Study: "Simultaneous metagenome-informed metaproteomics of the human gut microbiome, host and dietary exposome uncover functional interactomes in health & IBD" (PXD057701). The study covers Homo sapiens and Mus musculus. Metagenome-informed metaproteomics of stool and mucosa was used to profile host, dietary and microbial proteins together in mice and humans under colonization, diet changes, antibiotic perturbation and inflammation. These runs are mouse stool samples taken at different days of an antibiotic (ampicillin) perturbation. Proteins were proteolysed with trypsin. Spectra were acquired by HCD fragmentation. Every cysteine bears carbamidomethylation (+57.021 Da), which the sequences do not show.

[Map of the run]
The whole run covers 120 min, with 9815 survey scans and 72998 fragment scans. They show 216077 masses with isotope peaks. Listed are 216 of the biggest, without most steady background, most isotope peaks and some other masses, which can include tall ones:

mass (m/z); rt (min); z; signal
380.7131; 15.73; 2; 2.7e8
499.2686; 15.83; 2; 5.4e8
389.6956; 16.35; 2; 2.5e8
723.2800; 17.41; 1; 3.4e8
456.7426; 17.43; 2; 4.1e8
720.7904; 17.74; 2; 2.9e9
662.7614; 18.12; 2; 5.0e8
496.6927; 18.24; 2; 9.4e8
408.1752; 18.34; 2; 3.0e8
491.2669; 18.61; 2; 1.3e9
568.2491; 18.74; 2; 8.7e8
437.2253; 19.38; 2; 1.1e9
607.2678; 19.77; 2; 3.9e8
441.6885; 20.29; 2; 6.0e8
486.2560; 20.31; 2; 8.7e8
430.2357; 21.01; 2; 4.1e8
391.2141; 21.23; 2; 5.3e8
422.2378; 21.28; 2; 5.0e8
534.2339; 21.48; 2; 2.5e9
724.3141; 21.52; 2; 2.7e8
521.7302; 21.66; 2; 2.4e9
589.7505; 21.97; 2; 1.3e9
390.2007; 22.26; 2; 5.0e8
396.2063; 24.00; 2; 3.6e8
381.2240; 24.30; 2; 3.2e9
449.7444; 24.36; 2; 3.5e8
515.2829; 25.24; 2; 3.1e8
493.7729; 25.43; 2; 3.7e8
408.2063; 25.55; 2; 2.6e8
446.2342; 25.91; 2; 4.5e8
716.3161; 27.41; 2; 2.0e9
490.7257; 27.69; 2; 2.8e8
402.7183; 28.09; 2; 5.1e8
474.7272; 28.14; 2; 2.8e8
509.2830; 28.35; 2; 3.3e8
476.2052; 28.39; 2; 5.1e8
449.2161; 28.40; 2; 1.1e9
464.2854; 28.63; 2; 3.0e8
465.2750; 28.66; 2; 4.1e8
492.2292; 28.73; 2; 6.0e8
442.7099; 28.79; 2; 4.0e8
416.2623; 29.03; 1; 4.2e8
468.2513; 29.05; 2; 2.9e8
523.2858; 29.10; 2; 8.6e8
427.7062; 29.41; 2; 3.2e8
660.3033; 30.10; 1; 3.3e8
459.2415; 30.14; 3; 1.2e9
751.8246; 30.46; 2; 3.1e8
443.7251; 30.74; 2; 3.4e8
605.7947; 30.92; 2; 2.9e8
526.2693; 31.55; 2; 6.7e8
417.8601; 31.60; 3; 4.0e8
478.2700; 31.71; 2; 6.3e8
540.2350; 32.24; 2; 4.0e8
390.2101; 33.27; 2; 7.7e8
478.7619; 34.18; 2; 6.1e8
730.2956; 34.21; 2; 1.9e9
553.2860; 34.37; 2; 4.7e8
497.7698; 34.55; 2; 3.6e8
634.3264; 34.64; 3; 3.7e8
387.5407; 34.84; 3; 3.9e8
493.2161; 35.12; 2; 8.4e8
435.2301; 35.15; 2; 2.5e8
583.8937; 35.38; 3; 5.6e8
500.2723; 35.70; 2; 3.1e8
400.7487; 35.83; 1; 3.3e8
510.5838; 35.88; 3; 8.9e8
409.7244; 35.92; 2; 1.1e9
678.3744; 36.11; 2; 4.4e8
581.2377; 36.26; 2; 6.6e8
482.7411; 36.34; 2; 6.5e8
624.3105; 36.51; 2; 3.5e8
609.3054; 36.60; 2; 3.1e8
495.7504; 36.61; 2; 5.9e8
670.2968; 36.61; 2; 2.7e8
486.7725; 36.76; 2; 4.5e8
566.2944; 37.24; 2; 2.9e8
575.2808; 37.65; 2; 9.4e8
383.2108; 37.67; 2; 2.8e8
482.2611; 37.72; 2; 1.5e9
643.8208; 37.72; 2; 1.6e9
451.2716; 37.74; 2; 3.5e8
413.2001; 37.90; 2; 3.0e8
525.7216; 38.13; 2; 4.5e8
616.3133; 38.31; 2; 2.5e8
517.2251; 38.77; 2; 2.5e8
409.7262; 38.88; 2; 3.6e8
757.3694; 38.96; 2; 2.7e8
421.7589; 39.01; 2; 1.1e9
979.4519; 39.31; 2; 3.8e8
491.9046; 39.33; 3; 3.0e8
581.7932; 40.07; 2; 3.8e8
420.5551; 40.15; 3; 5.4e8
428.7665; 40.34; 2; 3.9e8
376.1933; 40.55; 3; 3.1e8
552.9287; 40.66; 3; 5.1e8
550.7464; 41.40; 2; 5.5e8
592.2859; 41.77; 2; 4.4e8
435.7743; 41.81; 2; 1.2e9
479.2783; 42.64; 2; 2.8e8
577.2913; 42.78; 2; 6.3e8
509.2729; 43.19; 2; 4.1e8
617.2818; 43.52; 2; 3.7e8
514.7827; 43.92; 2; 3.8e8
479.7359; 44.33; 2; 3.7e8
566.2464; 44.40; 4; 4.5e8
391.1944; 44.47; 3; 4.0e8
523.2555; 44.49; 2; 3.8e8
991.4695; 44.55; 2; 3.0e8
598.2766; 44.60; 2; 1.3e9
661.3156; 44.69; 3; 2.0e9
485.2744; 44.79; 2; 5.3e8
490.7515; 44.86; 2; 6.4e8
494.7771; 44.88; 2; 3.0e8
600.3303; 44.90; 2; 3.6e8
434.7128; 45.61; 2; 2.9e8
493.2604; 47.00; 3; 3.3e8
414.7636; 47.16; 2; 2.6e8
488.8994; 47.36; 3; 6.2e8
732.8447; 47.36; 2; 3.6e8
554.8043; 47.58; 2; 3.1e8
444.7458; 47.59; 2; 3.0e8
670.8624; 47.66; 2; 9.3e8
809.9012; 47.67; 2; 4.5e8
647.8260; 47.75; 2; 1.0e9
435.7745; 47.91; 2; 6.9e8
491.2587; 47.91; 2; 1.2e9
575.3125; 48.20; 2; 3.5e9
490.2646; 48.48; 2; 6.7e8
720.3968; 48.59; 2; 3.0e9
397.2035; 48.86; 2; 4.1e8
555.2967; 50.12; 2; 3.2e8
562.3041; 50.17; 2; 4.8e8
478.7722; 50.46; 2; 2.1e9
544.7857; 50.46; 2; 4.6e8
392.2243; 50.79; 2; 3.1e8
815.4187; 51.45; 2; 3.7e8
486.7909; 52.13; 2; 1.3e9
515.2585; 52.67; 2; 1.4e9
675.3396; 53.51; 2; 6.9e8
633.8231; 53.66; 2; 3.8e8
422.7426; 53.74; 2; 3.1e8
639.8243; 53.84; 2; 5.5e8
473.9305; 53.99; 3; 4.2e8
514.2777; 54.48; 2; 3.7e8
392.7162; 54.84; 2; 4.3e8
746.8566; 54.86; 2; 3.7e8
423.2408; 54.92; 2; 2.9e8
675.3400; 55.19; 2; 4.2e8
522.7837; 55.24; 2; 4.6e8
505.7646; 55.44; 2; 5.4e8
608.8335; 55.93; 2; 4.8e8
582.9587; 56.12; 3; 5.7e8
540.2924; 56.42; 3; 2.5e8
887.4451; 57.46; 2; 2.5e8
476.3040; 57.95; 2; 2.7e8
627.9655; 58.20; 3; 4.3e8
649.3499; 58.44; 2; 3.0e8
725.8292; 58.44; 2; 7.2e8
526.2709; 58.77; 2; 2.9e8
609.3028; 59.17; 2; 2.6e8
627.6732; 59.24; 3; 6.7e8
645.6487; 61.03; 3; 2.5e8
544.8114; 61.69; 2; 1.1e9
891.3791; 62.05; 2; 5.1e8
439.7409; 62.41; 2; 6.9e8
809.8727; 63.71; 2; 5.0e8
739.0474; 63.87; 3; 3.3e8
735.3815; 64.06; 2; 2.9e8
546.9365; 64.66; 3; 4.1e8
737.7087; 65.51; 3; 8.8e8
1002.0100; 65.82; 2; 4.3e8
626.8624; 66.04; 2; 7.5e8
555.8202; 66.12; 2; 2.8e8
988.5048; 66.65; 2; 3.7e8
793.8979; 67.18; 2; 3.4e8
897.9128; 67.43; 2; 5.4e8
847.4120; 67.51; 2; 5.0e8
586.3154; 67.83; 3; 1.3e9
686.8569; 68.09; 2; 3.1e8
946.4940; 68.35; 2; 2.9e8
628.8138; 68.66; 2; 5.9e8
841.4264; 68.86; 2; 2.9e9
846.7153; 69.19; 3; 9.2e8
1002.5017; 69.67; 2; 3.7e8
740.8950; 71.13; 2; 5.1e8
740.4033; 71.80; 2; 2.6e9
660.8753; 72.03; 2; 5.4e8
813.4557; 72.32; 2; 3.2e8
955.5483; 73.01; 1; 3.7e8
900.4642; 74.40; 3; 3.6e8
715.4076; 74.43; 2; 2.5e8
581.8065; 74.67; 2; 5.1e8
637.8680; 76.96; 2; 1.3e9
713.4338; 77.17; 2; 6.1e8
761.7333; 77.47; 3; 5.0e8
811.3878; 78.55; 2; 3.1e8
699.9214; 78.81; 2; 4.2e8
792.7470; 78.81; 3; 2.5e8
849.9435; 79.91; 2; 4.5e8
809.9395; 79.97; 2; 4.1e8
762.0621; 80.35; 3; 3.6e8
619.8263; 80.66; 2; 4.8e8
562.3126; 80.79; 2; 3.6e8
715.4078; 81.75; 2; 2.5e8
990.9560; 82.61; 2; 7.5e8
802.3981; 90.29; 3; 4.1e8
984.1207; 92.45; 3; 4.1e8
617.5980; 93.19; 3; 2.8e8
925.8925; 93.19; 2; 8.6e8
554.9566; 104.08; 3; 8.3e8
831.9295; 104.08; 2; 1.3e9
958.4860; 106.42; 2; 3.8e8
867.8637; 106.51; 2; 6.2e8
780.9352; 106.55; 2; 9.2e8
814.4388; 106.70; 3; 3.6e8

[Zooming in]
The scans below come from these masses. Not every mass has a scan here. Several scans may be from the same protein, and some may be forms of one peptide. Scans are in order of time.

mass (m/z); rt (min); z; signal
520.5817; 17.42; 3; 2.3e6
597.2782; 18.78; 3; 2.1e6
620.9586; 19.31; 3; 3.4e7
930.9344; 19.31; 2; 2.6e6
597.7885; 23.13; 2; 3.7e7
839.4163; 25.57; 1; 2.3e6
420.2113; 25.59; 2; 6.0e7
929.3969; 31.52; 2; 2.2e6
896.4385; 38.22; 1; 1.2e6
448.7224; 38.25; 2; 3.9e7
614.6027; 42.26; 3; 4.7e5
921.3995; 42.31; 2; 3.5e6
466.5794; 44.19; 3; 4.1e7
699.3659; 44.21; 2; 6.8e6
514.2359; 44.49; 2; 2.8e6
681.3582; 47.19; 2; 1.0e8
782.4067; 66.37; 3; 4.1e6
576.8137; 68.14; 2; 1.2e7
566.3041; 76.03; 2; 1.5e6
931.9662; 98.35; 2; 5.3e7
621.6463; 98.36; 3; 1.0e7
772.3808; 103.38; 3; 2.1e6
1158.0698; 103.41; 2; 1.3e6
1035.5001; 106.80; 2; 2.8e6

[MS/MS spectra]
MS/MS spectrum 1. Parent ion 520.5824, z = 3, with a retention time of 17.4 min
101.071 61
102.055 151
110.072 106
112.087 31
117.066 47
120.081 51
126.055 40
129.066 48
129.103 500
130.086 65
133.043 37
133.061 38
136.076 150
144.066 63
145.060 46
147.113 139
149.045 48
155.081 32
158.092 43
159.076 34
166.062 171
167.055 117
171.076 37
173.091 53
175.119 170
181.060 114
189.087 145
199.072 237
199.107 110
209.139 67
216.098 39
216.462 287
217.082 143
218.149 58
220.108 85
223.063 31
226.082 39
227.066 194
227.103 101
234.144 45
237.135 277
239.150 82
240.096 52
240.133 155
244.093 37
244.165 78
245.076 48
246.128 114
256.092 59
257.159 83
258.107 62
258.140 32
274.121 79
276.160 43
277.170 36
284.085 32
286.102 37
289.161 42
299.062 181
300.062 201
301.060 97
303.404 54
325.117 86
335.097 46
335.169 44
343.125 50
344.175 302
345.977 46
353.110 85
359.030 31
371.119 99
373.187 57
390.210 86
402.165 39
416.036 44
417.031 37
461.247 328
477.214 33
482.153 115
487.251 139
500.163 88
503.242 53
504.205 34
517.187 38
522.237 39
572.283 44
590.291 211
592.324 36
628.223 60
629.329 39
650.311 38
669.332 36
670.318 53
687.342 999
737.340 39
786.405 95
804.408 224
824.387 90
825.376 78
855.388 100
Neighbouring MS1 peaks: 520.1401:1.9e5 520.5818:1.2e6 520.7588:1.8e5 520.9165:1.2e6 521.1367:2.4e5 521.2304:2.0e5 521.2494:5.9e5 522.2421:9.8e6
Suggested sequence: EDGSEQKVPEATNR
Certainty: high
Other candidates: -
From: Antithrombin-III (Serpinc1, P32261, Mus musculus)
Ions assigned:
m/z 175.12: y1
m/z 289.16: y2
m/z 390.21: y3
m/z 461.25: y4
m/z 590.29: y5
m/z 687.34: y6
m/z 344.18: y6++
m/z 786.41: y7
m/z 245.08: b2
m/z 158.09: y1-NH3
m/z 373.19: y3-NH3
m/z 572.28: y5-H2O
m/z 669.33: y6-H2O
m/z 670.32: y6-NH3
m/z 335.17: y6-H2O++
m/z 227.07: b2-H2O
m/z 284.09: b3-H2O
m/z 371.12: b4-H2O
m/z 500.16: b5-H2O
m/z 628.22: b6-H2O
m/z 855.39: b8-H2O
m/z 477.21: b9-NH3++
m/z 102.06: a1
m/z 217.08: a2
m/z 402.17: int. GSEQ
m/z 101.07: imm(Q)
m/z 112.09: imm(R-NH3)

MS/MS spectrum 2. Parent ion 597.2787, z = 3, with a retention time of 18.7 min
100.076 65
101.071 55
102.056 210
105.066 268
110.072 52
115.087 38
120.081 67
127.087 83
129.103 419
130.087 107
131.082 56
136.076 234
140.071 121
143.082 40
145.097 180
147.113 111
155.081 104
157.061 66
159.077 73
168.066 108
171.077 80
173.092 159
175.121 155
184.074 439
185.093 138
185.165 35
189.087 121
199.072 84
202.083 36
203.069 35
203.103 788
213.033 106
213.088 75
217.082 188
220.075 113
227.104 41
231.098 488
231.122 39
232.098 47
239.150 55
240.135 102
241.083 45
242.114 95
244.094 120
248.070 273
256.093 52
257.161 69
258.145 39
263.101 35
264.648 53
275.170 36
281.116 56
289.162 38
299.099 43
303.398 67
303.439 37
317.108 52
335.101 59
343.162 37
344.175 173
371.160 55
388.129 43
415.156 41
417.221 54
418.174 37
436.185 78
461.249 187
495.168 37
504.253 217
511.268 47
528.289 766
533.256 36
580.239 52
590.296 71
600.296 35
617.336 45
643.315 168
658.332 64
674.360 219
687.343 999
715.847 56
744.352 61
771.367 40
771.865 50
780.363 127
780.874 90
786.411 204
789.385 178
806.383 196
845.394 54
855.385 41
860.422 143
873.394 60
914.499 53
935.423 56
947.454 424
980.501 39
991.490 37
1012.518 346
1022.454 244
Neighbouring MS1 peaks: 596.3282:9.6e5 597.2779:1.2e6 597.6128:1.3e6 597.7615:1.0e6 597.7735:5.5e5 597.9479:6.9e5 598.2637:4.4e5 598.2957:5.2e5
Against scan 1, this peptide measures about 230.09 Da heavier. The peaks in common include scan 1's y1, y2, y4, y5, y6, y6++ and y7.
Suggested sequence: TEEDGSEQKVPEATNR
Certainty: high
Other candidates: -
From: Antithrombin-III (Serpinc1, P32261, Mus musculus)
Ions assigned:
m/z 175.12: y1
m/z 289.16: y2
m/z 461.25: y4
m/z 231.12: y4++
m/z 590.30: y5
m/z 687.34: y6
m/z 344.18: y6++
m/z 786.41: y7
m/z 914.50: y8
m/z 658.33: y12++
m/z 715.85: y13++
m/z 780.36: y14++
m/z 231.10: b2
m/z 771.37: y14-H2O++
m/z 771.87: y14-NH3++
m/z 213.09: b2-H2O
m/z 203.10: a2
m/z 101.07: imm(Q)
m/z 102.06: imm(E)

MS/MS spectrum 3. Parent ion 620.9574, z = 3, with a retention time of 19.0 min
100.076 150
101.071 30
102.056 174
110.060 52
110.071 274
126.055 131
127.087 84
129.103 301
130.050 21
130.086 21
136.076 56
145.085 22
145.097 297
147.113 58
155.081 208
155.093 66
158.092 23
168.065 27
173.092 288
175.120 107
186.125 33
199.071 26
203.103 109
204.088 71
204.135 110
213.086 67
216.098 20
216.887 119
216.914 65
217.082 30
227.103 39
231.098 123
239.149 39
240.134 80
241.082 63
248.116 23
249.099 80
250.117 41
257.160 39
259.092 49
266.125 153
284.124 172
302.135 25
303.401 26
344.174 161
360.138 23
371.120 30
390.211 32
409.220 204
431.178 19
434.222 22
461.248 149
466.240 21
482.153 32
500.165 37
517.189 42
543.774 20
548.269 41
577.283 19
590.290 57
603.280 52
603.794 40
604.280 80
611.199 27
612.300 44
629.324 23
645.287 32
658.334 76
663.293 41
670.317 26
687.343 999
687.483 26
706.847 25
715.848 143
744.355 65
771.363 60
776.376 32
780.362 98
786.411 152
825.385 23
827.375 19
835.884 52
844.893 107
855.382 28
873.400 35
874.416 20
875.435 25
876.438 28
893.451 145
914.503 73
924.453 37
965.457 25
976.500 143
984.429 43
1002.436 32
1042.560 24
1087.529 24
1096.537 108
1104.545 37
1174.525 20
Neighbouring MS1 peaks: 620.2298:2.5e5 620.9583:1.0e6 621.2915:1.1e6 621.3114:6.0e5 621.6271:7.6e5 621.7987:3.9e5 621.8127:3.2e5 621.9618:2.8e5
Compared with scan 2, the neutral mass is about 71.04 Da heavier. The peaks in common include scan 2's y5, y6, y6++, y7, y8, y12++, y13++ and y14++. Shifted by that mass: scan 2's b2 to 302.14 (b3 here).
Suggested sequence: ATEEDGSEQKVPEATNR
Certainty: high
Other candidates: -
From: Antithrombin-III (Serpinc1, P32261, Mus musculus)
Ions assigned:
m/z 175.12: y1
m/z 145.09: y2++
m/z 390.21: y3
m/z 461.25: y4
m/z 590.29: y5
m/z 687.34: y6
m/z 344.17: y6++
m/z 786.41: y7
m/z 914.50: y8
m/z 1042.56: y9
m/z 658.33: y12++
m/z 715.85: y13++
m/z 780.36: y14++
m/z 844.89: y15++
m/z 173.09: b2
m/z 302.14: b3
m/z 431.18: b4
m/z 1174.53: b11
m/z 158.09: y1-NH3
m/z 670.32: y6-NH3
m/z 706.85: y13-H2O++
m/z 771.36: y14-H2O++
m/z 835.88: y15-H2O++
m/z 155.08: b2-H2O
m/z 284.12: b3-H2O
m/z 145.10: a2
m/z 199.07: int. SE-H2O
m/z 203.10: int. TE-CO
m/z 213.09: int. TE-H2O
m/z 216.10: int. TN
m/z 217.08: int. SE
m/z 227.10: int. PE
m/z 231.10: int. TE
m/z 241.08: int. EE-H2O
m/z 257.16: int. QK
m/z 259.09: int. EE
m/z 360.14: int. TEE
m/z 101.07: imm(Q)
m/z 102.06: imm(E)

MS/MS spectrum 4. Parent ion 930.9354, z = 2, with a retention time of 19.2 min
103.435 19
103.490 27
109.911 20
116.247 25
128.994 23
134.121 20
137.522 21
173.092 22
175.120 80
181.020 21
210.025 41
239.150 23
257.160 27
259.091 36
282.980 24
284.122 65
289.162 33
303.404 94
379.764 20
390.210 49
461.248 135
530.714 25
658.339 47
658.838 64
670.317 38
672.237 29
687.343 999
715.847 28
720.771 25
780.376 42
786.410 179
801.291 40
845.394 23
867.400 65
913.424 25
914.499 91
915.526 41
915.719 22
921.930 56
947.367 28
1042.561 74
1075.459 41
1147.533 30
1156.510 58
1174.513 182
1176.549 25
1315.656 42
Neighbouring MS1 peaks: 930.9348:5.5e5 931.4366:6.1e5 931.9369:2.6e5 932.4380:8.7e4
The same neutral mass as scan 3, in a different charge state and at about the same time. The peaks in common include scan 3's y4, y6, y7, y8, y9, y12++, y13++ and y14++.
Suggested sequence: ATEEDGSEQKVPEATNR
Certainty: high
Other candidates: -
From: Antithrombin-III (Serpinc1, P32261, Mus musculus)
Ions assigned:
m/z 175.12: y1
m/z 289.16: y2
m/z 390.21: y3
m/z 461.25: y4
m/z 687.34: y6
m/z 786.41: y7
m/z 914.50: y8
m/z 1042.56: y9
m/z 1315.66: y12
m/z 658.34: y12++
m/z 715.85: y13++
m/z 780.38: y14++
m/z 173.09: b2
m/z 947.37: b9
m/z 1075.46: b10
m/z 1174.51: b11
m/z 670.32: y6-NH3
m/z 284.12: b3-H2O
m/z 672.24: b7-H2O
m/z 801.29: b8-H2O
m/z 1156.51: b11-H2O
m/z 921.93: parent-H2O++
m/z 257.16: int. QK
m/z 259.09: int. EE
m/z 658.84: y12++ isotope

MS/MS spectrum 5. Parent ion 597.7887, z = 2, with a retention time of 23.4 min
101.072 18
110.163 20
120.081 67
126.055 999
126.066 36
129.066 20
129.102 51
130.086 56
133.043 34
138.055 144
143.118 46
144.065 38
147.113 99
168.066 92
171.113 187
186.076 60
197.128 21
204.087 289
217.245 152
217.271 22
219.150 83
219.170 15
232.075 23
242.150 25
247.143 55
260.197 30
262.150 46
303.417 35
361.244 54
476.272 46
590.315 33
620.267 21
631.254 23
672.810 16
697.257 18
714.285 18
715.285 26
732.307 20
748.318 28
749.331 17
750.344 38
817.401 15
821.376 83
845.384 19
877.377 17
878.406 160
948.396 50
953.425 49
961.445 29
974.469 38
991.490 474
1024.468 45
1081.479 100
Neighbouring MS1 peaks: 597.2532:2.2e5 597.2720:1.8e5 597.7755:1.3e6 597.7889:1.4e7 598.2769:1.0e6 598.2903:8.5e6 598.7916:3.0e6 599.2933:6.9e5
Suggested sequence: LGACN[HexNAc]DTLK
Certainty: fairly high
Other candidates: -
From: Antithrombin-III (Serpinc1, P32261, Mus musculus)
Ions assigned:
m/z 147.11: y1
m/z 260.20: y2
m/z 361.24: y3
m/z 476.27: y4
m/z 953.43: y6
m/z 1024.47: y7
m/z 1081.48: y8
m/z 171.11: b2
m/z 242.15: b3
m/z 129.10: y1-H2O
m/z 130.09: y1-NH3
m/z 143.12: a2
m/z 133.04: imm(C(cam))

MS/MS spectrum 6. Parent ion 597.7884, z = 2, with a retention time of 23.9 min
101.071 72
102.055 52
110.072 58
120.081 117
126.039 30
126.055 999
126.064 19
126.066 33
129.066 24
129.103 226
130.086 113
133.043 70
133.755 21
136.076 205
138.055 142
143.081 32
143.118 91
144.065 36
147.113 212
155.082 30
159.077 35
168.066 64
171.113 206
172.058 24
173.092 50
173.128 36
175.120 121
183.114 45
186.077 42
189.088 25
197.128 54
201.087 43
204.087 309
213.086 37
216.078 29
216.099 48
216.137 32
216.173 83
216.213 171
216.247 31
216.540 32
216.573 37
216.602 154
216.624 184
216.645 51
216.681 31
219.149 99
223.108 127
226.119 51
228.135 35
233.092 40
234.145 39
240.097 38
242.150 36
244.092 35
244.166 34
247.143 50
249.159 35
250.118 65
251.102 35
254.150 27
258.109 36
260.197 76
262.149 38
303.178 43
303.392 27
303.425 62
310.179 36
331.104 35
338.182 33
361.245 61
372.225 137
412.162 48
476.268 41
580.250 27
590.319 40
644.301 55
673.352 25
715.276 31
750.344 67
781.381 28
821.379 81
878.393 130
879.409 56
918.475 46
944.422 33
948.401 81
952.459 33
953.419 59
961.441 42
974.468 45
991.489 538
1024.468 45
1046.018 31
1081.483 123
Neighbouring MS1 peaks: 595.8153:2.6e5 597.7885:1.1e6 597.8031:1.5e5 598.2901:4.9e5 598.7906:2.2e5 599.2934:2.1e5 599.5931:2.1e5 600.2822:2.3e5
Suggested sequence: LGACN[HexNAc]DTLK
Certainty: very low
Other candidates: -
From: Antithrombin-III (Serpinc1, P32261, Mus musculus), if the peptide is right
Ions assigned:
m/z 147.11: y1
m/z 260.20: y2
m/z 361.25: y3
m/z 476.27: y4
m/z 953.42: y6
m/z 1024.47: y7
m/z 1081.48: y8
m/z 171.11: b2
m/z 242.15: b3
m/z 129.10: y1-H2O
m/z 130.09: y1-NH3
m/z 143.12: a2
m/z 133.04: imm(C(cam))

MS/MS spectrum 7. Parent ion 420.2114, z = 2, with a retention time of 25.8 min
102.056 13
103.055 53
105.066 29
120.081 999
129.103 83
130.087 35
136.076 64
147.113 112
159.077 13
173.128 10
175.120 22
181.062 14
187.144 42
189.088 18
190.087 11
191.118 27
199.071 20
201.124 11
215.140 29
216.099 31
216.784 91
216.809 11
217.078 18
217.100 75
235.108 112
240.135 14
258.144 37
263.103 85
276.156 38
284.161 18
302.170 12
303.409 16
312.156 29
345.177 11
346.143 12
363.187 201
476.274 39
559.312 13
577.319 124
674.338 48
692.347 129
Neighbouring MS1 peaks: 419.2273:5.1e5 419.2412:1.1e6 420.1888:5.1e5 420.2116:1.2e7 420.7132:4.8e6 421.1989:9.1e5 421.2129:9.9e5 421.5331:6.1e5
Suggested sequence: FDTISEK
Certainty: high
Other candidates: -
From: Antithrombin-III (Serpinc1, P32261, Mus musculus)
Ions assigned:
m/z 147.11: y1
m/z 276.16: y2
m/z 363.19: y3
m/z 476.27: y4
m/z 577.32: y5
m/z 692.35: y6
m/z 263.10: b2
m/z 129.10: y1-H2O
m/z 130.09: y1-NH3
m/z 258.14: y2-H2O
m/z 345.18: y3-H2O
m/z 559.31: y5-H2O
m/z 674.34: y6-H2O
m/z 346.14: b3-H2O
m/z 235.11: a2
m/z 173.13: int. IS-CO
m/z 187.14: int. TI-CO
m/z 201.12: int. IS
m/z 215.14: int. TI
m/z 284.16: int. TIS-H2O
m/z 302.17: int. TIS
m/z 102.06: imm(E)
m/z 120.08: imm(F)

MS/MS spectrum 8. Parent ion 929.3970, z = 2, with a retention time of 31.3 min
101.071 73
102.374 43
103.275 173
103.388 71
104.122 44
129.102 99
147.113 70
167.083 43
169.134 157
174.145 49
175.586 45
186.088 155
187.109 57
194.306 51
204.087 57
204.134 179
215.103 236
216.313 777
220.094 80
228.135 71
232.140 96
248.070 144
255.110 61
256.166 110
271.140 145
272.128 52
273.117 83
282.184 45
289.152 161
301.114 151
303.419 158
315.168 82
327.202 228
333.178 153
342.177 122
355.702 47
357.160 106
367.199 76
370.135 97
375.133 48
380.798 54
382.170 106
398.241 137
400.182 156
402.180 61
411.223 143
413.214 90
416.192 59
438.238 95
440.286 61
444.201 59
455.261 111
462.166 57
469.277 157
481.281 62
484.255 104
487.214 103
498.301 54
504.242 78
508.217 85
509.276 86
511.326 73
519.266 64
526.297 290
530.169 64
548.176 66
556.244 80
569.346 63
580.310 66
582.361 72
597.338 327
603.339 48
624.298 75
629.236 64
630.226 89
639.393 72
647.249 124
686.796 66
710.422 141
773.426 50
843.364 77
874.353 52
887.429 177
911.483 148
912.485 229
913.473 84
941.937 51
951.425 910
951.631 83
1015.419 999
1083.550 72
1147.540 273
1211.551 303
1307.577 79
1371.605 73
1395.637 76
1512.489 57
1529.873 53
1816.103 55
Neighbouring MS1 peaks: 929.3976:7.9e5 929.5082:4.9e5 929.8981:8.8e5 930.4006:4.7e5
Suggested sequence: VDGQSCPVPM[Oxidation]M[Oxidation]YQEGK
Certainty: high
Other candidates: -
From: Antithrombin-III (Serpinc1, P32261, Mus musculus)
Ions assigned:
m/z 147.11: y1
m/z 204.13: y2
m/z 333.18: y3
m/z 624.30: y5
m/z 1015.42: y8
m/z 508.22: y8++
m/z 1211.55: y10
m/z 215.10: b2
m/z 272.13: b3
m/z 400.18: b4
m/z 487.21: b5
m/z 647.25: b6
m/z 843.36: b8
m/z 129.10: y1-H2O
m/z 315.17: y3-H2O
m/z 444.20: y4-NH3
m/z 951.43: y8-CH4SO
m/z 1147.54: y10-CH4SO
m/z 1307.58: y11-CH4SO
m/z 382.17: b4-H2O
m/z 629.24: b6-H2O
m/z 630.23: b6-NH3
m/z 187.11: a2
m/z 255.11: int. GQS-H2O
m/z 273.12: int. GQS
m/z 301.11: int. DGQ
m/z 357.16: int. CPV
m/z 101.07: imm(Q)

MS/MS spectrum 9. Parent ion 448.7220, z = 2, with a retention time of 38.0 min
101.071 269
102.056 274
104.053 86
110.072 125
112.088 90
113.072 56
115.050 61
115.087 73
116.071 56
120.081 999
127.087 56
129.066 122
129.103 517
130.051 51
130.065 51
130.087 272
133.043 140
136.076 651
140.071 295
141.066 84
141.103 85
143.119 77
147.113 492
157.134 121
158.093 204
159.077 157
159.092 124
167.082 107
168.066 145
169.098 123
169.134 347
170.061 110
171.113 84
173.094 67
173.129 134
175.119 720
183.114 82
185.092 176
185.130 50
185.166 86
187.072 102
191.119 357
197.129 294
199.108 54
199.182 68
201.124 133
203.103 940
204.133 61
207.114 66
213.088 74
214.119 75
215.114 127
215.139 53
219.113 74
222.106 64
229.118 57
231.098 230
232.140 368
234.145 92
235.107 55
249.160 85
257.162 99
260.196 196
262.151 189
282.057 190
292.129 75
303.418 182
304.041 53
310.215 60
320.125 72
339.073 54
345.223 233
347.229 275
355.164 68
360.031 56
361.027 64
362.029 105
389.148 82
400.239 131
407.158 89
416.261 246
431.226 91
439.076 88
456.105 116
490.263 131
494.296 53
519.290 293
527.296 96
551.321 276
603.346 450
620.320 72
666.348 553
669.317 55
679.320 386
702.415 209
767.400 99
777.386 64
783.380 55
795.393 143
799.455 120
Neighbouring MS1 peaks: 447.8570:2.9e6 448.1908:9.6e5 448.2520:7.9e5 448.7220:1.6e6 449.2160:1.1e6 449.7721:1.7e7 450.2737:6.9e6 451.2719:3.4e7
Suggested sequence: TEDGFSLK
Certainty: high
Other candidates: -
From: Antithrombin-III (Serpinc1, P32261, Mus musculus)
Ions assigned:
m/z 147.11: y1
m/z 260.20: y2
m/z 347.23: y3
m/z 494.30: y4
m/z 551.32: y5
m/z 666.35: y6
m/z 795.39: y7
m/z 231.10: b2
m/z 129.10: y1-H2O
m/z 130.09: y1-NH3
m/z 777.39: y7-H2O
m/z 213.09: b2-H2O
m/z 203.10: a2
m/z 292.13: int. GFS
m/z 320.13: int. DGF
m/z 407.16: int. DGFS
m/z 102.06: imm(E)
m/z 120.08: imm(F)

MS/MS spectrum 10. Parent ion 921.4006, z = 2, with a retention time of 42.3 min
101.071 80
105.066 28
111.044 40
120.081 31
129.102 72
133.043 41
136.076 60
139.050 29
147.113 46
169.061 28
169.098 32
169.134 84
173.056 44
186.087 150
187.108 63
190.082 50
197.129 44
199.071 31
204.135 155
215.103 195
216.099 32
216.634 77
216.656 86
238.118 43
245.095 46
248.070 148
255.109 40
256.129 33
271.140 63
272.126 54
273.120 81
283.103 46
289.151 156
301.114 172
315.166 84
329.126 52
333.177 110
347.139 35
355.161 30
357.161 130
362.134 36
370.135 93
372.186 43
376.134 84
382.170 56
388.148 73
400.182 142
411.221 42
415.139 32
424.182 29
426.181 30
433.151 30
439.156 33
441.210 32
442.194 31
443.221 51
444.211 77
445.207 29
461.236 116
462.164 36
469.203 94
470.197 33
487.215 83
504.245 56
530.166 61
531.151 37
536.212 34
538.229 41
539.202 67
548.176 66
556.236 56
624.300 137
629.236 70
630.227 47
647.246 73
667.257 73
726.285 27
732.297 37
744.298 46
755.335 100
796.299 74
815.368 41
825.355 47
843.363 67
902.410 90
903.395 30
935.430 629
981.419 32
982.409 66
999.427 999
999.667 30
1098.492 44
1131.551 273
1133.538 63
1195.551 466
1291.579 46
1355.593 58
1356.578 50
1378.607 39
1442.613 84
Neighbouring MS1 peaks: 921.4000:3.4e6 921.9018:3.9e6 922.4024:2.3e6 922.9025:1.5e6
Relative to scan 8, this peptide measures about 15.99 Da lighter. Recurring here: that scan's b4, b5, b6, b8, y1, y2, y3 and y5. Shifted by that mass: that scan's y8 to 999.43, y10 to 1195.55.
Suggested sequence: VDGQSCPVPM[Oxidation]MYQEGK
Certainty: fairly high
Other candidates: VDGQSCPVPMM[Oxidation]YQEGK (very low)
From: Antithrombin-III (Serpinc1, P32261, Mus musculus)
Ions assigned (top candidate):
m/z 147.11: y1
m/z 204.14: y2
m/z 333.18: y3
m/z 461.24: y4
m/z 624.30: y5
m/z 755.34: y6
m/z 999.43: y8
m/z 1098.49: y9
m/z 1195.55: y10
m/z 1442.61: y12
m/z 215.10: b2
m/z 272.13: b3
m/z 400.18: b4
m/z 487.22: b5
m/z 647.25: b6
m/z 744.30: b7
m/z 843.36: b8
m/z 129.10: y1-H2O
m/z 315.17: y3-H2O
m/z 443.22: y4-H2O
m/z 444.21: y4-NH3
m/z 935.43: y8-CH4SO
m/z 981.42: y8-H2O
m/z 982.41: y8-NH3
m/z 1131.55: y10-CH4SO
m/z 1291.58: y11-CH4SO
m/z 1378.61: y12-CH4SO
m/z 382.17: b4-H2O
m/z 469.20: b5-H2O
m/z 629.24: b6-H2O
m/z 726.29: b7-H2O
m/z 825.36: b8-H2O
m/z 187.11: a2
m/z 372.19: a4
m/z 815.37: a8
m/z 169.13: int. PV-CO
m/z 173.06: int. DG
m/z 186.09: int. GQ
m/z 197.13: int. PV
m/z 216.10: int. QS
m/z 245.10: int. PM[Oxidation]
m/z 248.07: int. SC
m/z 255.11: int. GQS-H2O
m/z 273.12: int. GQS
m/z 301.11: int. DGQ
m/z 357.16: int. CPV
m/z 376.13: int. PM[Oxidation]M
m/z 388.15: int. DGQS
m/z 433.15: int. GQSC
m/z 539.20: int. PM[Oxidation]MY
m/z 667.26: int. PM[Oxidation]MYQ
m/z 796.30: int. PM[Oxidation]MYQE
m/z 101.07: imm(Q)
m/z 133.04: imm(C(cam))
m/z 136.08: imm(Y)

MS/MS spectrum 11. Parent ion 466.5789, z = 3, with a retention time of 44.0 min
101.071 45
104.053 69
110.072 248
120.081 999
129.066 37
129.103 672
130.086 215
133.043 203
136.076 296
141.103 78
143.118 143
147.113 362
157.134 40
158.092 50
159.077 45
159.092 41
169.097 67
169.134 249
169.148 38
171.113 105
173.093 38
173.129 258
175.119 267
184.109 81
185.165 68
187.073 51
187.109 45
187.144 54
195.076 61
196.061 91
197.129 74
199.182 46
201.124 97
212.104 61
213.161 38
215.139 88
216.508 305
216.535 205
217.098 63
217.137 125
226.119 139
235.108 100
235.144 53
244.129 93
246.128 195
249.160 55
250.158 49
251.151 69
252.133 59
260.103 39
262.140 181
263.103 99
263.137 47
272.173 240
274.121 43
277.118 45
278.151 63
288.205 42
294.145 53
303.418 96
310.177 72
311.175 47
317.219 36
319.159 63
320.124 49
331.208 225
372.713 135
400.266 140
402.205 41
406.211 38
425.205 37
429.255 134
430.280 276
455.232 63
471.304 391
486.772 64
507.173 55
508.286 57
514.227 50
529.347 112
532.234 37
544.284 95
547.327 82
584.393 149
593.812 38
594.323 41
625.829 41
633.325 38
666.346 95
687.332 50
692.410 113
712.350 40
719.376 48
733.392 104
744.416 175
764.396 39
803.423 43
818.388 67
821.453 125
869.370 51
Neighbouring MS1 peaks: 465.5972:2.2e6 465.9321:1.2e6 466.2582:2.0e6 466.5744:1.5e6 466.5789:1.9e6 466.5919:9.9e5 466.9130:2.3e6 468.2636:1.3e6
Suggested sequence: NPVDDICIAKPR
Certainty: high
Other candidates: -
From: Antithrombin-III (Serpinc1, P32261, Mus musculus)
Ions assigned:
m/z 175.12: y1
m/z 272.17: y2
m/z 400.27: y3
m/z 471.30: y4
m/z 584.39: y5
m/z 744.42: y6
m/z 372.71: y6++
m/z 429.26: y7++
m/z 486.77: y8++
m/z 544.28: y9++
m/z 593.81: y10++
m/z 212.10: b2
m/z 311.18: b3
m/z 158.09: y1-NH3
m/z 195.08: b2-NH3
m/z 294.15: b3-NH3
m/z 184.11: a2
m/z 133.04: imm(C(cam))

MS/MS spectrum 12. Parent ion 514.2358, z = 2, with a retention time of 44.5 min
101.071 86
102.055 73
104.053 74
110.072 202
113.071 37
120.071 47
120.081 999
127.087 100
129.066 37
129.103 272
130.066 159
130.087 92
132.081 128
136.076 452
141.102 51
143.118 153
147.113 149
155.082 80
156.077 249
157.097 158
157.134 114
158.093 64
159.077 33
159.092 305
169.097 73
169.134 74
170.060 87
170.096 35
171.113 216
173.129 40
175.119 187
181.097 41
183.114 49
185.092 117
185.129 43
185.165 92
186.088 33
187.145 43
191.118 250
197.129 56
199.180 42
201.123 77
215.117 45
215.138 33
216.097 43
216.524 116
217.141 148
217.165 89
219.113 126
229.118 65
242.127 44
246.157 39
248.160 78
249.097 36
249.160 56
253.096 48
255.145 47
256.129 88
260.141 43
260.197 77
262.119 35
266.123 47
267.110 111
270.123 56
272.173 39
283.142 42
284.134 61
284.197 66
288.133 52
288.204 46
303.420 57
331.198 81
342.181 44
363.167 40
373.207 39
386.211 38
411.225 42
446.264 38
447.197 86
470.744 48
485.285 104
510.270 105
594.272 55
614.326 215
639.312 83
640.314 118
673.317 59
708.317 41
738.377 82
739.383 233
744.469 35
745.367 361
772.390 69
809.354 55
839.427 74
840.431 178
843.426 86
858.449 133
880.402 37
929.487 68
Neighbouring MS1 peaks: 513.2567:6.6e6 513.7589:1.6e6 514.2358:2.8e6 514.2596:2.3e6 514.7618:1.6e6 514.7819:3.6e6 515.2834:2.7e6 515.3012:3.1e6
Suggested sequence: FATNFYQH
Certainty: fairly high
Other candidates: -
From: Antithrombin-III (Serpinc1, P32261, Mus musculus)
Ions assigned:
m/z 156.08: y1
m/z 284.13: y2
m/z 447.20: y3
m/z 594.27: y4
m/z 708.32: y5
m/z 809.35: y6
m/z 880.40: y7
m/z 219.11: b2
m/z 266.12: y2-H2O
m/z 267.11: y2-NH3
m/z 191.12: a2
m/z 363.17: int. TNF
m/z 101.07: imm(Q)
m/z 110.07: imm(H)
m/z 120.08: imm(F)
m/z 136.08: imm(Y)

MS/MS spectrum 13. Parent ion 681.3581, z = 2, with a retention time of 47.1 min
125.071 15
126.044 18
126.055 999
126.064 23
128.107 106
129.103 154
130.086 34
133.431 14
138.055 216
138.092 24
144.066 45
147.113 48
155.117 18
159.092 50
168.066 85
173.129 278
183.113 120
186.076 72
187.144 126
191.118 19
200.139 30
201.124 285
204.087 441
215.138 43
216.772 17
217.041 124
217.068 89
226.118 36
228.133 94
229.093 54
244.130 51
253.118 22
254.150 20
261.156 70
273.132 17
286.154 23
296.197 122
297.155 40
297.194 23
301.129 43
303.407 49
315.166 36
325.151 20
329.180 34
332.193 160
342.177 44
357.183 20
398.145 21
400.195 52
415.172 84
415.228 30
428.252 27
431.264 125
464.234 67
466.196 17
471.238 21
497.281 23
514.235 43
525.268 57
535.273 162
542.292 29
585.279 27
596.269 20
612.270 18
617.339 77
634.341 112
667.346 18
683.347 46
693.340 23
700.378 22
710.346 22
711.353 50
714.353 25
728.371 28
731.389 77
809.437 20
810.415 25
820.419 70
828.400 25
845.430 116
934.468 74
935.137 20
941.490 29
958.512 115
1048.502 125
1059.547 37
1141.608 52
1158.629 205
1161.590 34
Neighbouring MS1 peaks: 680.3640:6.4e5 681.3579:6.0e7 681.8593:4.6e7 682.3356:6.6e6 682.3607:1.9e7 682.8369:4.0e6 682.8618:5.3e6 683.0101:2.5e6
Suggested sequence: VTINNWVAN[HexNAc]K
Certainty: low
Other candidates: -
From: Antithrombin-III (Serpinc1, P32261, Mus musculus), if the peptide is right
Ions assigned:
m/z 147.11: y1
m/z 464.23: y2
m/z 535.27: y3
m/z 634.34: y4
m/z 820.42: y5
m/z 934.47: y6
m/z 1048.50: y7
m/z 1161.59: y8
m/z 201.12: b2
m/z 428.25: b4
m/z 542.29: b5
m/z 728.37: b6
m/z 129.10: y1-H2O
m/z 130.09: y1-NH3
m/z 183.11: b2-H2O
m/z 296.20: b3-H2O
m/z 525.27: b5-NH3
m/z 711.35: b6-NH3
m/z 809.44: b7-H2O
m/z 810.42: b7-NH3
m/z 173.13: a2
m/z 700.38: a6
m/z 329.18: int. TIN
m/z 342.18: int. INN
m/z 400.20: int. NWV
m/z 415.17: int. NNW
m/z 471.24: int. NWVA
m/z 159.09: imm(W)

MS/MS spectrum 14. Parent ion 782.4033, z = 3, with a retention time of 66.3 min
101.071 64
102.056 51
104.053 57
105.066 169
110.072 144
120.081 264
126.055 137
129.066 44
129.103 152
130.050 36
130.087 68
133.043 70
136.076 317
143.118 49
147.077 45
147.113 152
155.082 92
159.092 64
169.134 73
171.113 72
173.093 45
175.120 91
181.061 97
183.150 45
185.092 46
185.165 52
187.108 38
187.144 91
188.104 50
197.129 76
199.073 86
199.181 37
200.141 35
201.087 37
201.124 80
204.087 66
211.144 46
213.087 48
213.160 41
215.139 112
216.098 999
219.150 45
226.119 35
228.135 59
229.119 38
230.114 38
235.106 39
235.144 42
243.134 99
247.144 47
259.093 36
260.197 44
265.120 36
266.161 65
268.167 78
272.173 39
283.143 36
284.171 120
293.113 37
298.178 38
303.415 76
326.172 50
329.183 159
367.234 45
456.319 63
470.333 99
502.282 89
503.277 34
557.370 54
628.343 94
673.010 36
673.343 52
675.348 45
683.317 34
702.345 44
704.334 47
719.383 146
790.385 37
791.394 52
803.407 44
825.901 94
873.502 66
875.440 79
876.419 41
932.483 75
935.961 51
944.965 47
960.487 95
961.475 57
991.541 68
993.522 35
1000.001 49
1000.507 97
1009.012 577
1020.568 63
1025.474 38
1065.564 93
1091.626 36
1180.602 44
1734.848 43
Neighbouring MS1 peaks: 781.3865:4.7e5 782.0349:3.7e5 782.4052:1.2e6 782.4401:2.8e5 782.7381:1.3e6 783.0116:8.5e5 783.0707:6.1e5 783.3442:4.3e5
Suggested sequence: SQLPGIVAGGRDDLYVSDAFHK
Certainty: high
Other candidates: -
From: Antithrombin-III (Serpinc1, P32261, Mus musculus)
Ions assigned:
m/z 147.11: y1
m/z 284.17: y2
m/z 502.28: y4
m/z 704.33: y6
m/z 803.41: y7
m/z 790.39: y14++
m/z 825.90: y15++
m/z 875.44: y16++
m/z 960.49: y18++
m/z 1009.01: y19++
m/z 673.01: y19+++
m/z 1065.56: y20++
m/z 216.10: b2
m/z 329.18: b3
m/z 129.10: y1-H2O
m/z 130.09: y1-NH3
m/z 266.16: y2-H2O
m/z 243.13: y4-NH3++
m/z 1000.00: y19-H2O++
m/z 1000.51: y19-NH3++
m/z 199.07: b2-NH3
m/z 188.10: a2
m/z 129.07: int. AG
m/z 143.12: int. GI-CO
m/z 155.08: int. PG
m/z 171.11: int. GI
m/z 183.15: int. LP-CO
m/z 185.17: int. IV-CO
m/z 187.11: int. VS
m/z 201.12: int. DL-CO
m/z 211.14: int. LP
m/z 213.16: int. IV
m/z 228.14: int. VAG
m/z 229.12: int. DL
m/z 268.17: int. LPG
m/z 367.23: int. PGIV
m/z 101.07: imm(Q)
m/z 110.07: imm(H)
m/z 120.08: imm(F)
m/z 136.08: imm(Y)
m/z 673.34: y19+++ isotope

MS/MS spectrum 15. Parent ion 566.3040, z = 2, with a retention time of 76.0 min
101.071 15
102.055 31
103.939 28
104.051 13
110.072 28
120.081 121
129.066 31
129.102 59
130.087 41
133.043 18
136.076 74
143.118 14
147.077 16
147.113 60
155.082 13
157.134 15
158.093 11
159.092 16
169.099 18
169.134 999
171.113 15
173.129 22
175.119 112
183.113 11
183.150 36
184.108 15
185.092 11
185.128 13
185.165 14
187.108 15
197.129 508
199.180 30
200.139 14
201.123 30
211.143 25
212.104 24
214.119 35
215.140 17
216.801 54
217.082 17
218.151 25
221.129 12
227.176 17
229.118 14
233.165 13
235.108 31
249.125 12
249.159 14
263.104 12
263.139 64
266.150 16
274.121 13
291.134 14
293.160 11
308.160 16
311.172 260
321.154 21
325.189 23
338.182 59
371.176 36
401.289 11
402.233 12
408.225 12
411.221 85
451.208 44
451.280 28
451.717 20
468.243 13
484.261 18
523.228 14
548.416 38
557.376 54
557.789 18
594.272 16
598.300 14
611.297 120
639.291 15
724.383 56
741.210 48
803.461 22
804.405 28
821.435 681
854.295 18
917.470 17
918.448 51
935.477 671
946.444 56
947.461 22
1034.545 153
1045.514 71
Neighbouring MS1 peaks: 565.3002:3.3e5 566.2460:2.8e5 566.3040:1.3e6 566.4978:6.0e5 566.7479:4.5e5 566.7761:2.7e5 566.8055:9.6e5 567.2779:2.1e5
Suggested sequence: PVNPLCIYR
Certainty: high
Other candidates: -
From: Antithrombin-III (Serpinc1, P32261, Mus musculus)
Ions assigned:
m/z 175.12: y1
m/z 338.18: y2
m/z 611.30: y4
m/z 724.38: y5
m/z 821.44: y6
m/z 411.22: y6++
m/z 935.48: y7
m/z 468.24: y7++
m/z 1034.55: y8
m/z 197.13: b2
m/z 311.17: b3
m/z 408.23: b4
m/z 158.09: y1-NH3
m/z 321.15: y2-NH3
m/z 594.27: y4-NH3
m/z 804.41: y6-NH3
m/z 918.45: y7-NH3
m/z 293.16: b3-H2O
m/z 169.13: a2
m/z 557.79: parent-NH3++
m/z 183.15: int. PL-CO
m/z 184.11: int. NP-CO
m/z 211.14: int. PL
m/z 212.10: int. NP
m/z 214.12: int. VN
m/z 274.12: int. LC
m/z 325.19: int. NPL
m/z 371.18: int. PLC
m/z 484.26: int. PLCI
m/z 133.04: imm(C(cam))
m/z 136.08: imm(Y)

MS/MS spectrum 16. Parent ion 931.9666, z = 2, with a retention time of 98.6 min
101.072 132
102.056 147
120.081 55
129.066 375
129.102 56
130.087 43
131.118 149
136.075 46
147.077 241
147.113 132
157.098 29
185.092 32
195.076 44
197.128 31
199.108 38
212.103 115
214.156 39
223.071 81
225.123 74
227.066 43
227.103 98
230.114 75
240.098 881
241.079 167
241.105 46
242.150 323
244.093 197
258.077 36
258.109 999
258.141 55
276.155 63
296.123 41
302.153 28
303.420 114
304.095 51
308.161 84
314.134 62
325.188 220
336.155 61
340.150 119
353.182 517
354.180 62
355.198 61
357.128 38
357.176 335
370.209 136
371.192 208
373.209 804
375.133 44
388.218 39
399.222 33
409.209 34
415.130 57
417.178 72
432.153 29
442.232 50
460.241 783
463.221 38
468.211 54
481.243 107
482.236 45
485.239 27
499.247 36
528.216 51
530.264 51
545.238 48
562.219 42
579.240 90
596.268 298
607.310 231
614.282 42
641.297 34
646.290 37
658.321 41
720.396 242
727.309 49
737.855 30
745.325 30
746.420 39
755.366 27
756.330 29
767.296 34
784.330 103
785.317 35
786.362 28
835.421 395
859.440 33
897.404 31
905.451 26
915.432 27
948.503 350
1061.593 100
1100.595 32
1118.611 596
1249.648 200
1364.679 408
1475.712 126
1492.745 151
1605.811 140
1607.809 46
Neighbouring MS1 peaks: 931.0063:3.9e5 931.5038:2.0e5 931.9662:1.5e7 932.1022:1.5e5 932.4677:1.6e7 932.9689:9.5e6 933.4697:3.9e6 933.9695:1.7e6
Suggested sequence: EQLQDMGLIDLFSPEK
Certainty: high
Other candidates: -
From: Antithrombin-III (Serpinc1, P32261, Mus musculus)
Ions assigned:
m/z 147.11: y1
m/z 276.16: y2
m/z 373.21: y3
m/z 460.24: y4
m/z 607.31: y5
m/z 720.40: y6
m/z 835.42: y7
m/z 948.50: y8
m/z 1061.59: y9
m/z 1118.61: y10
m/z 1249.65: y11
m/z 1364.68: y12
m/z 1492.75: y13
m/z 1605.81: y14
m/z 258.11: b2
m/z 371.19: b3
m/z 499.25: b4
m/z 614.28: b5
m/z 745.33: b6
m/z 915.43: b8
m/z 129.10: y1-H2O
m/z 130.09: y1-NH3
m/z 258.14: y2-H2O
m/z 355.20: y3-H2O
m/z 442.23: y4-H2O
m/z 1100.60: y10-H2O
m/z 1475.71: y13-NH3
m/z 240.10: b2-H2O
m/z 241.08: b2-NH3
m/z 353.18: b3-H2O
m/z 481.24: b4-H2O
m/z 596.27: b5-H2O
m/z 727.31: b6-H2O
m/z 784.33: b7-H2O
m/z 785.32: b7-NH3
m/z 897.40: b8-H2O
m/z 102.06: a1
m/z 230.11: a2
m/z 157.10: int. SP-CO
m/z 185.09: int. SP
m/z 199.11: int. PE-CO
m/z 214.16: int. QL-CO
m/z 227.10: int. PE
m/z 242.15: int. QL
m/z 244.09: int. QD
m/z 296.12: int. SPE-H2O
m/z 302.15: int. MGL
m/z 304.10: int. DMG
m/z 314.13: int. SPE
m/z 357.18: int. LQD
m/z 370.21: int. QLQ
m/z 375.13: int. QDM
m/z 399.22: int. GLID
m/z 417.18: int. DMGL
m/z 432.15: int. QDMG
m/z 463.22: int. DLFS
m/z 485.24: int. QLQD
m/z 101.07: imm(Q)
m/z 120.08: imm(F)

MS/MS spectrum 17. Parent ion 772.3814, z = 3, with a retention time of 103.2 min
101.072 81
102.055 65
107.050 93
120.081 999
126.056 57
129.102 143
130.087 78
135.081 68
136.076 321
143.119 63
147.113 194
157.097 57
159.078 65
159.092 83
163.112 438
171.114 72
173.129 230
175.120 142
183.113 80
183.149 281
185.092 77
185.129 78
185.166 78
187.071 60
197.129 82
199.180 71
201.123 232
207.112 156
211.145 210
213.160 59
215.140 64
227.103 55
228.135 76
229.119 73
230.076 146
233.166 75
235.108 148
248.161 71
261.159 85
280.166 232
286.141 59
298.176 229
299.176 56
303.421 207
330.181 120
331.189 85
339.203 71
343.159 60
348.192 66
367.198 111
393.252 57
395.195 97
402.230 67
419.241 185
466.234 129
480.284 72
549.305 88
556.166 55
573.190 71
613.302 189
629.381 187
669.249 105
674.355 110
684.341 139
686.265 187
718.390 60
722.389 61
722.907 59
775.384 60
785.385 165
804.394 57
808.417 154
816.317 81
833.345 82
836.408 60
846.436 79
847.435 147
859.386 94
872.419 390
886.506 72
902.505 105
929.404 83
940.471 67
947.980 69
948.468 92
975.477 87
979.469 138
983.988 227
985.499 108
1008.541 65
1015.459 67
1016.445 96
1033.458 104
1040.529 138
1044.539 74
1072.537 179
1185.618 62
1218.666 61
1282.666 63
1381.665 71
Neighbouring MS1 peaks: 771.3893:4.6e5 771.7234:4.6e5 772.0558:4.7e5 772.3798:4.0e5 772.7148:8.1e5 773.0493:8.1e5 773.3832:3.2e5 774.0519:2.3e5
Suggested sequence: NDNDNIFLSPLSISTAFAM[Oxidation]TK
Certainty: high
Other candidates: -
From: Antithrombin-III (Serpinc1, P32261, Mus musculus)
Ions assigned:
m/z 147.11: y1
m/z 248.16: y2
m/z 395.20: y3
m/z 466.23: y4
m/z 613.30: y5
m/z 684.34: y6
m/z 785.39: y7
m/z 872.42: y8
m/z 985.50: y9
m/z 1072.54: y10
m/z 1185.62: y11
m/z 1282.67: y12
m/z 230.08: b2
m/z 573.19: b5
m/z 686.27: b6
m/z 833.35: b7
m/z 1033.46: b9
m/z 129.10: y1-H2O
m/z 130.09: y1-NH3
m/z 549.31: y5-CH4SO
m/z 808.42: y8-CH4SO
m/z 1008.54: y10-CH4SO
m/z 1218.67: y12-CH4SO
m/z 556.17: b5-NH3
m/z 669.25: b6-NH3
m/z 816.32: b7-NH3
m/z 929.40: b8-NH3
m/z 1015.46: b9-H2O
m/z 280.17: int. LSP-H2O
m/z 298.18: int. LSP
m/z 330.18: int. FLS-H2O
m/z 343.16: int. DNI
m/z 348.19: int. FLS
m/z 120.08: imm(F)

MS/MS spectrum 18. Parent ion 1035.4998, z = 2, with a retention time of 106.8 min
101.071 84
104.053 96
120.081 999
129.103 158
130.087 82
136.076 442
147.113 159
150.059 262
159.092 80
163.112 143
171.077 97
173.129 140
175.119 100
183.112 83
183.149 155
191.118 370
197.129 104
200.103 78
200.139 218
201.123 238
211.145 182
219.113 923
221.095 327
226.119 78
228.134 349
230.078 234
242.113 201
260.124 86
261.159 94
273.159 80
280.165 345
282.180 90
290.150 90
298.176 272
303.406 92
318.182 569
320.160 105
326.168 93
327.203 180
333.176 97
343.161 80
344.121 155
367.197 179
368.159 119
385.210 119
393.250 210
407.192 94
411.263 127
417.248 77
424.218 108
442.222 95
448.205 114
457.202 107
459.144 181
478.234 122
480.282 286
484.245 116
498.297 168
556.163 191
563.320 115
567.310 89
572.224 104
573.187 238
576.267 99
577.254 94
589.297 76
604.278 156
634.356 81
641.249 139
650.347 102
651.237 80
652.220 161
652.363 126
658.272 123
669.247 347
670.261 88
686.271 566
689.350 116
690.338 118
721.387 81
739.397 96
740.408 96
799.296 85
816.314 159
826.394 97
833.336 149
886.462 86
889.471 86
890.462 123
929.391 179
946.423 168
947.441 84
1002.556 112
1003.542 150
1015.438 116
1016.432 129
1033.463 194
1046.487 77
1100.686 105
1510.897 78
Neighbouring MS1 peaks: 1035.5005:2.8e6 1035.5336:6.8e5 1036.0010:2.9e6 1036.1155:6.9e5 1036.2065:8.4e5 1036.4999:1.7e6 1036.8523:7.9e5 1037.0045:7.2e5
Compared with scan 17, this peptide measures about 245.14 Da lighter. Recurring here: scan 17's b2, b5, b6, b7 and b9. Moved by the same mass: scan 17's y3 to 150.06 (y1 here), y4 to 221.10 (y2 here), y5 to 368.16 (y3 here).
Suggested sequence: NDNDNIFLSPLSISTAFAM
Certainty: high
Other candidates: -
From: Antithrombin-III (Serpinc1, P32261, Mus musculus)
Ions assigned:
m/z 150.06: y1
m/z 221.10: y2
m/z 368.16: y3
m/z 230.08: b2
m/z 344.12: b3
m/z 459.14: b4
m/z 573.19: b5
m/z 686.27: b6
m/z 833.34: b7
m/z 946.42: b8
m/z 1033.46: b9
m/z 556.16: b5-NH3
m/z 669.25: b6-NH3
m/z 816.31: b7-NH3
m/z 929.39: b8-NH3
m/z 1015.44: b9-H2O
m/z 1016.43: b9-NH3
m/z 242.11: int. STA-H2O
m/z 260.12: int. STA
m/z 280.17: int. LSP-H2O
m/z 290.15: int. AFA
m/z 298.18: int. LSP
m/z 320.16: int. TAF
m/z 343.16: int. DNI
m/z 385.21: int. SPLS
m/z 407.19: int. STAF
m/z 457.20: int. NDNI
m/z 104.05: imm(M)
m/z 120.08: imm(F)

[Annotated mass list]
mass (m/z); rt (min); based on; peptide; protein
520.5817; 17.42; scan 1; EDGSEQKVPEATNR; Serpinc1
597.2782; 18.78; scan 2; TEEDGSEQKVPEATNR; Serpinc1
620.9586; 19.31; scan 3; ATEEDGSEQKVPEATNR; Serpinc1
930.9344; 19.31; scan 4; ATEEDGSEQKVPEATNR; Serpinc1
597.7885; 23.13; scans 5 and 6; LGACN[HexNAc]DTLK; Serpinc1
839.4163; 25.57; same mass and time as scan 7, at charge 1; FDTISEK; Serpinc1
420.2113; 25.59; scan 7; FDTISEK; Serpinc1
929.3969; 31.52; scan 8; VDGQSCPVPM[Oxidation]M[Oxidation]YQEGK; Serpinc1
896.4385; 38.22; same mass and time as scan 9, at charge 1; TEDGFSLK; Serpinc1
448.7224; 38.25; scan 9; TEDGFSLK; Serpinc1
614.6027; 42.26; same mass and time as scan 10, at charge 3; VDGQSCPVPM[Oxidation]MYQEGK (site uncertain); Serpinc1
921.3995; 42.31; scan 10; VDGQSCPVPM[Oxidation]MYQEGK (site uncertain); Serpinc1
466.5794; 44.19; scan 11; NPVDDICIAKPR; Serpinc1
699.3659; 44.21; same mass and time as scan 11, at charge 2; NPVDDICIAKPR; Serpinc1
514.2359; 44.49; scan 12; FATNFYQH; Serpinc1
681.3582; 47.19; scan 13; VTINNWVAN[HexNAc]K (uncertain); Serpinc1, if the peptide is right
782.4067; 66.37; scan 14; SQLPGIVAGGRDDLYVSDAFHK; Serpinc1
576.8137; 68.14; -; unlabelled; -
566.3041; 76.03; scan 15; PVNPLCIYR; Serpinc1
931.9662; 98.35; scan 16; EQLQDMGLIDLFSPEK; Serpinc1
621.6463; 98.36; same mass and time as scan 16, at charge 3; EQLQDMGLIDLFSPEK; Serpinc1
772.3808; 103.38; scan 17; NDNDNIFLSPLSISTAFAM[Oxidation]TK; Serpinc1
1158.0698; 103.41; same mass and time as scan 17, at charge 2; NDNDNIFLSPLSISTAFAM[Oxidation]TK; Serpinc1
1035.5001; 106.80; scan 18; NDNDNIFLSPLSISTAFAM; Serpinc1

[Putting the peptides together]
- Scans 1, 2, 3, 4, 5, 7, 8, 9, 10, 11, 12, 14, 15, 16, 17 and 18: 14 peptides of Antithrombin-III (Serpinc1, P32261, Mus musculus). These scans cover residues 35-46, 49-57, 63-79, 91-98, 104-133, 141-147, 275-290 and 358-403 of its 465 residues. Scans 6 and 13 may belong here too.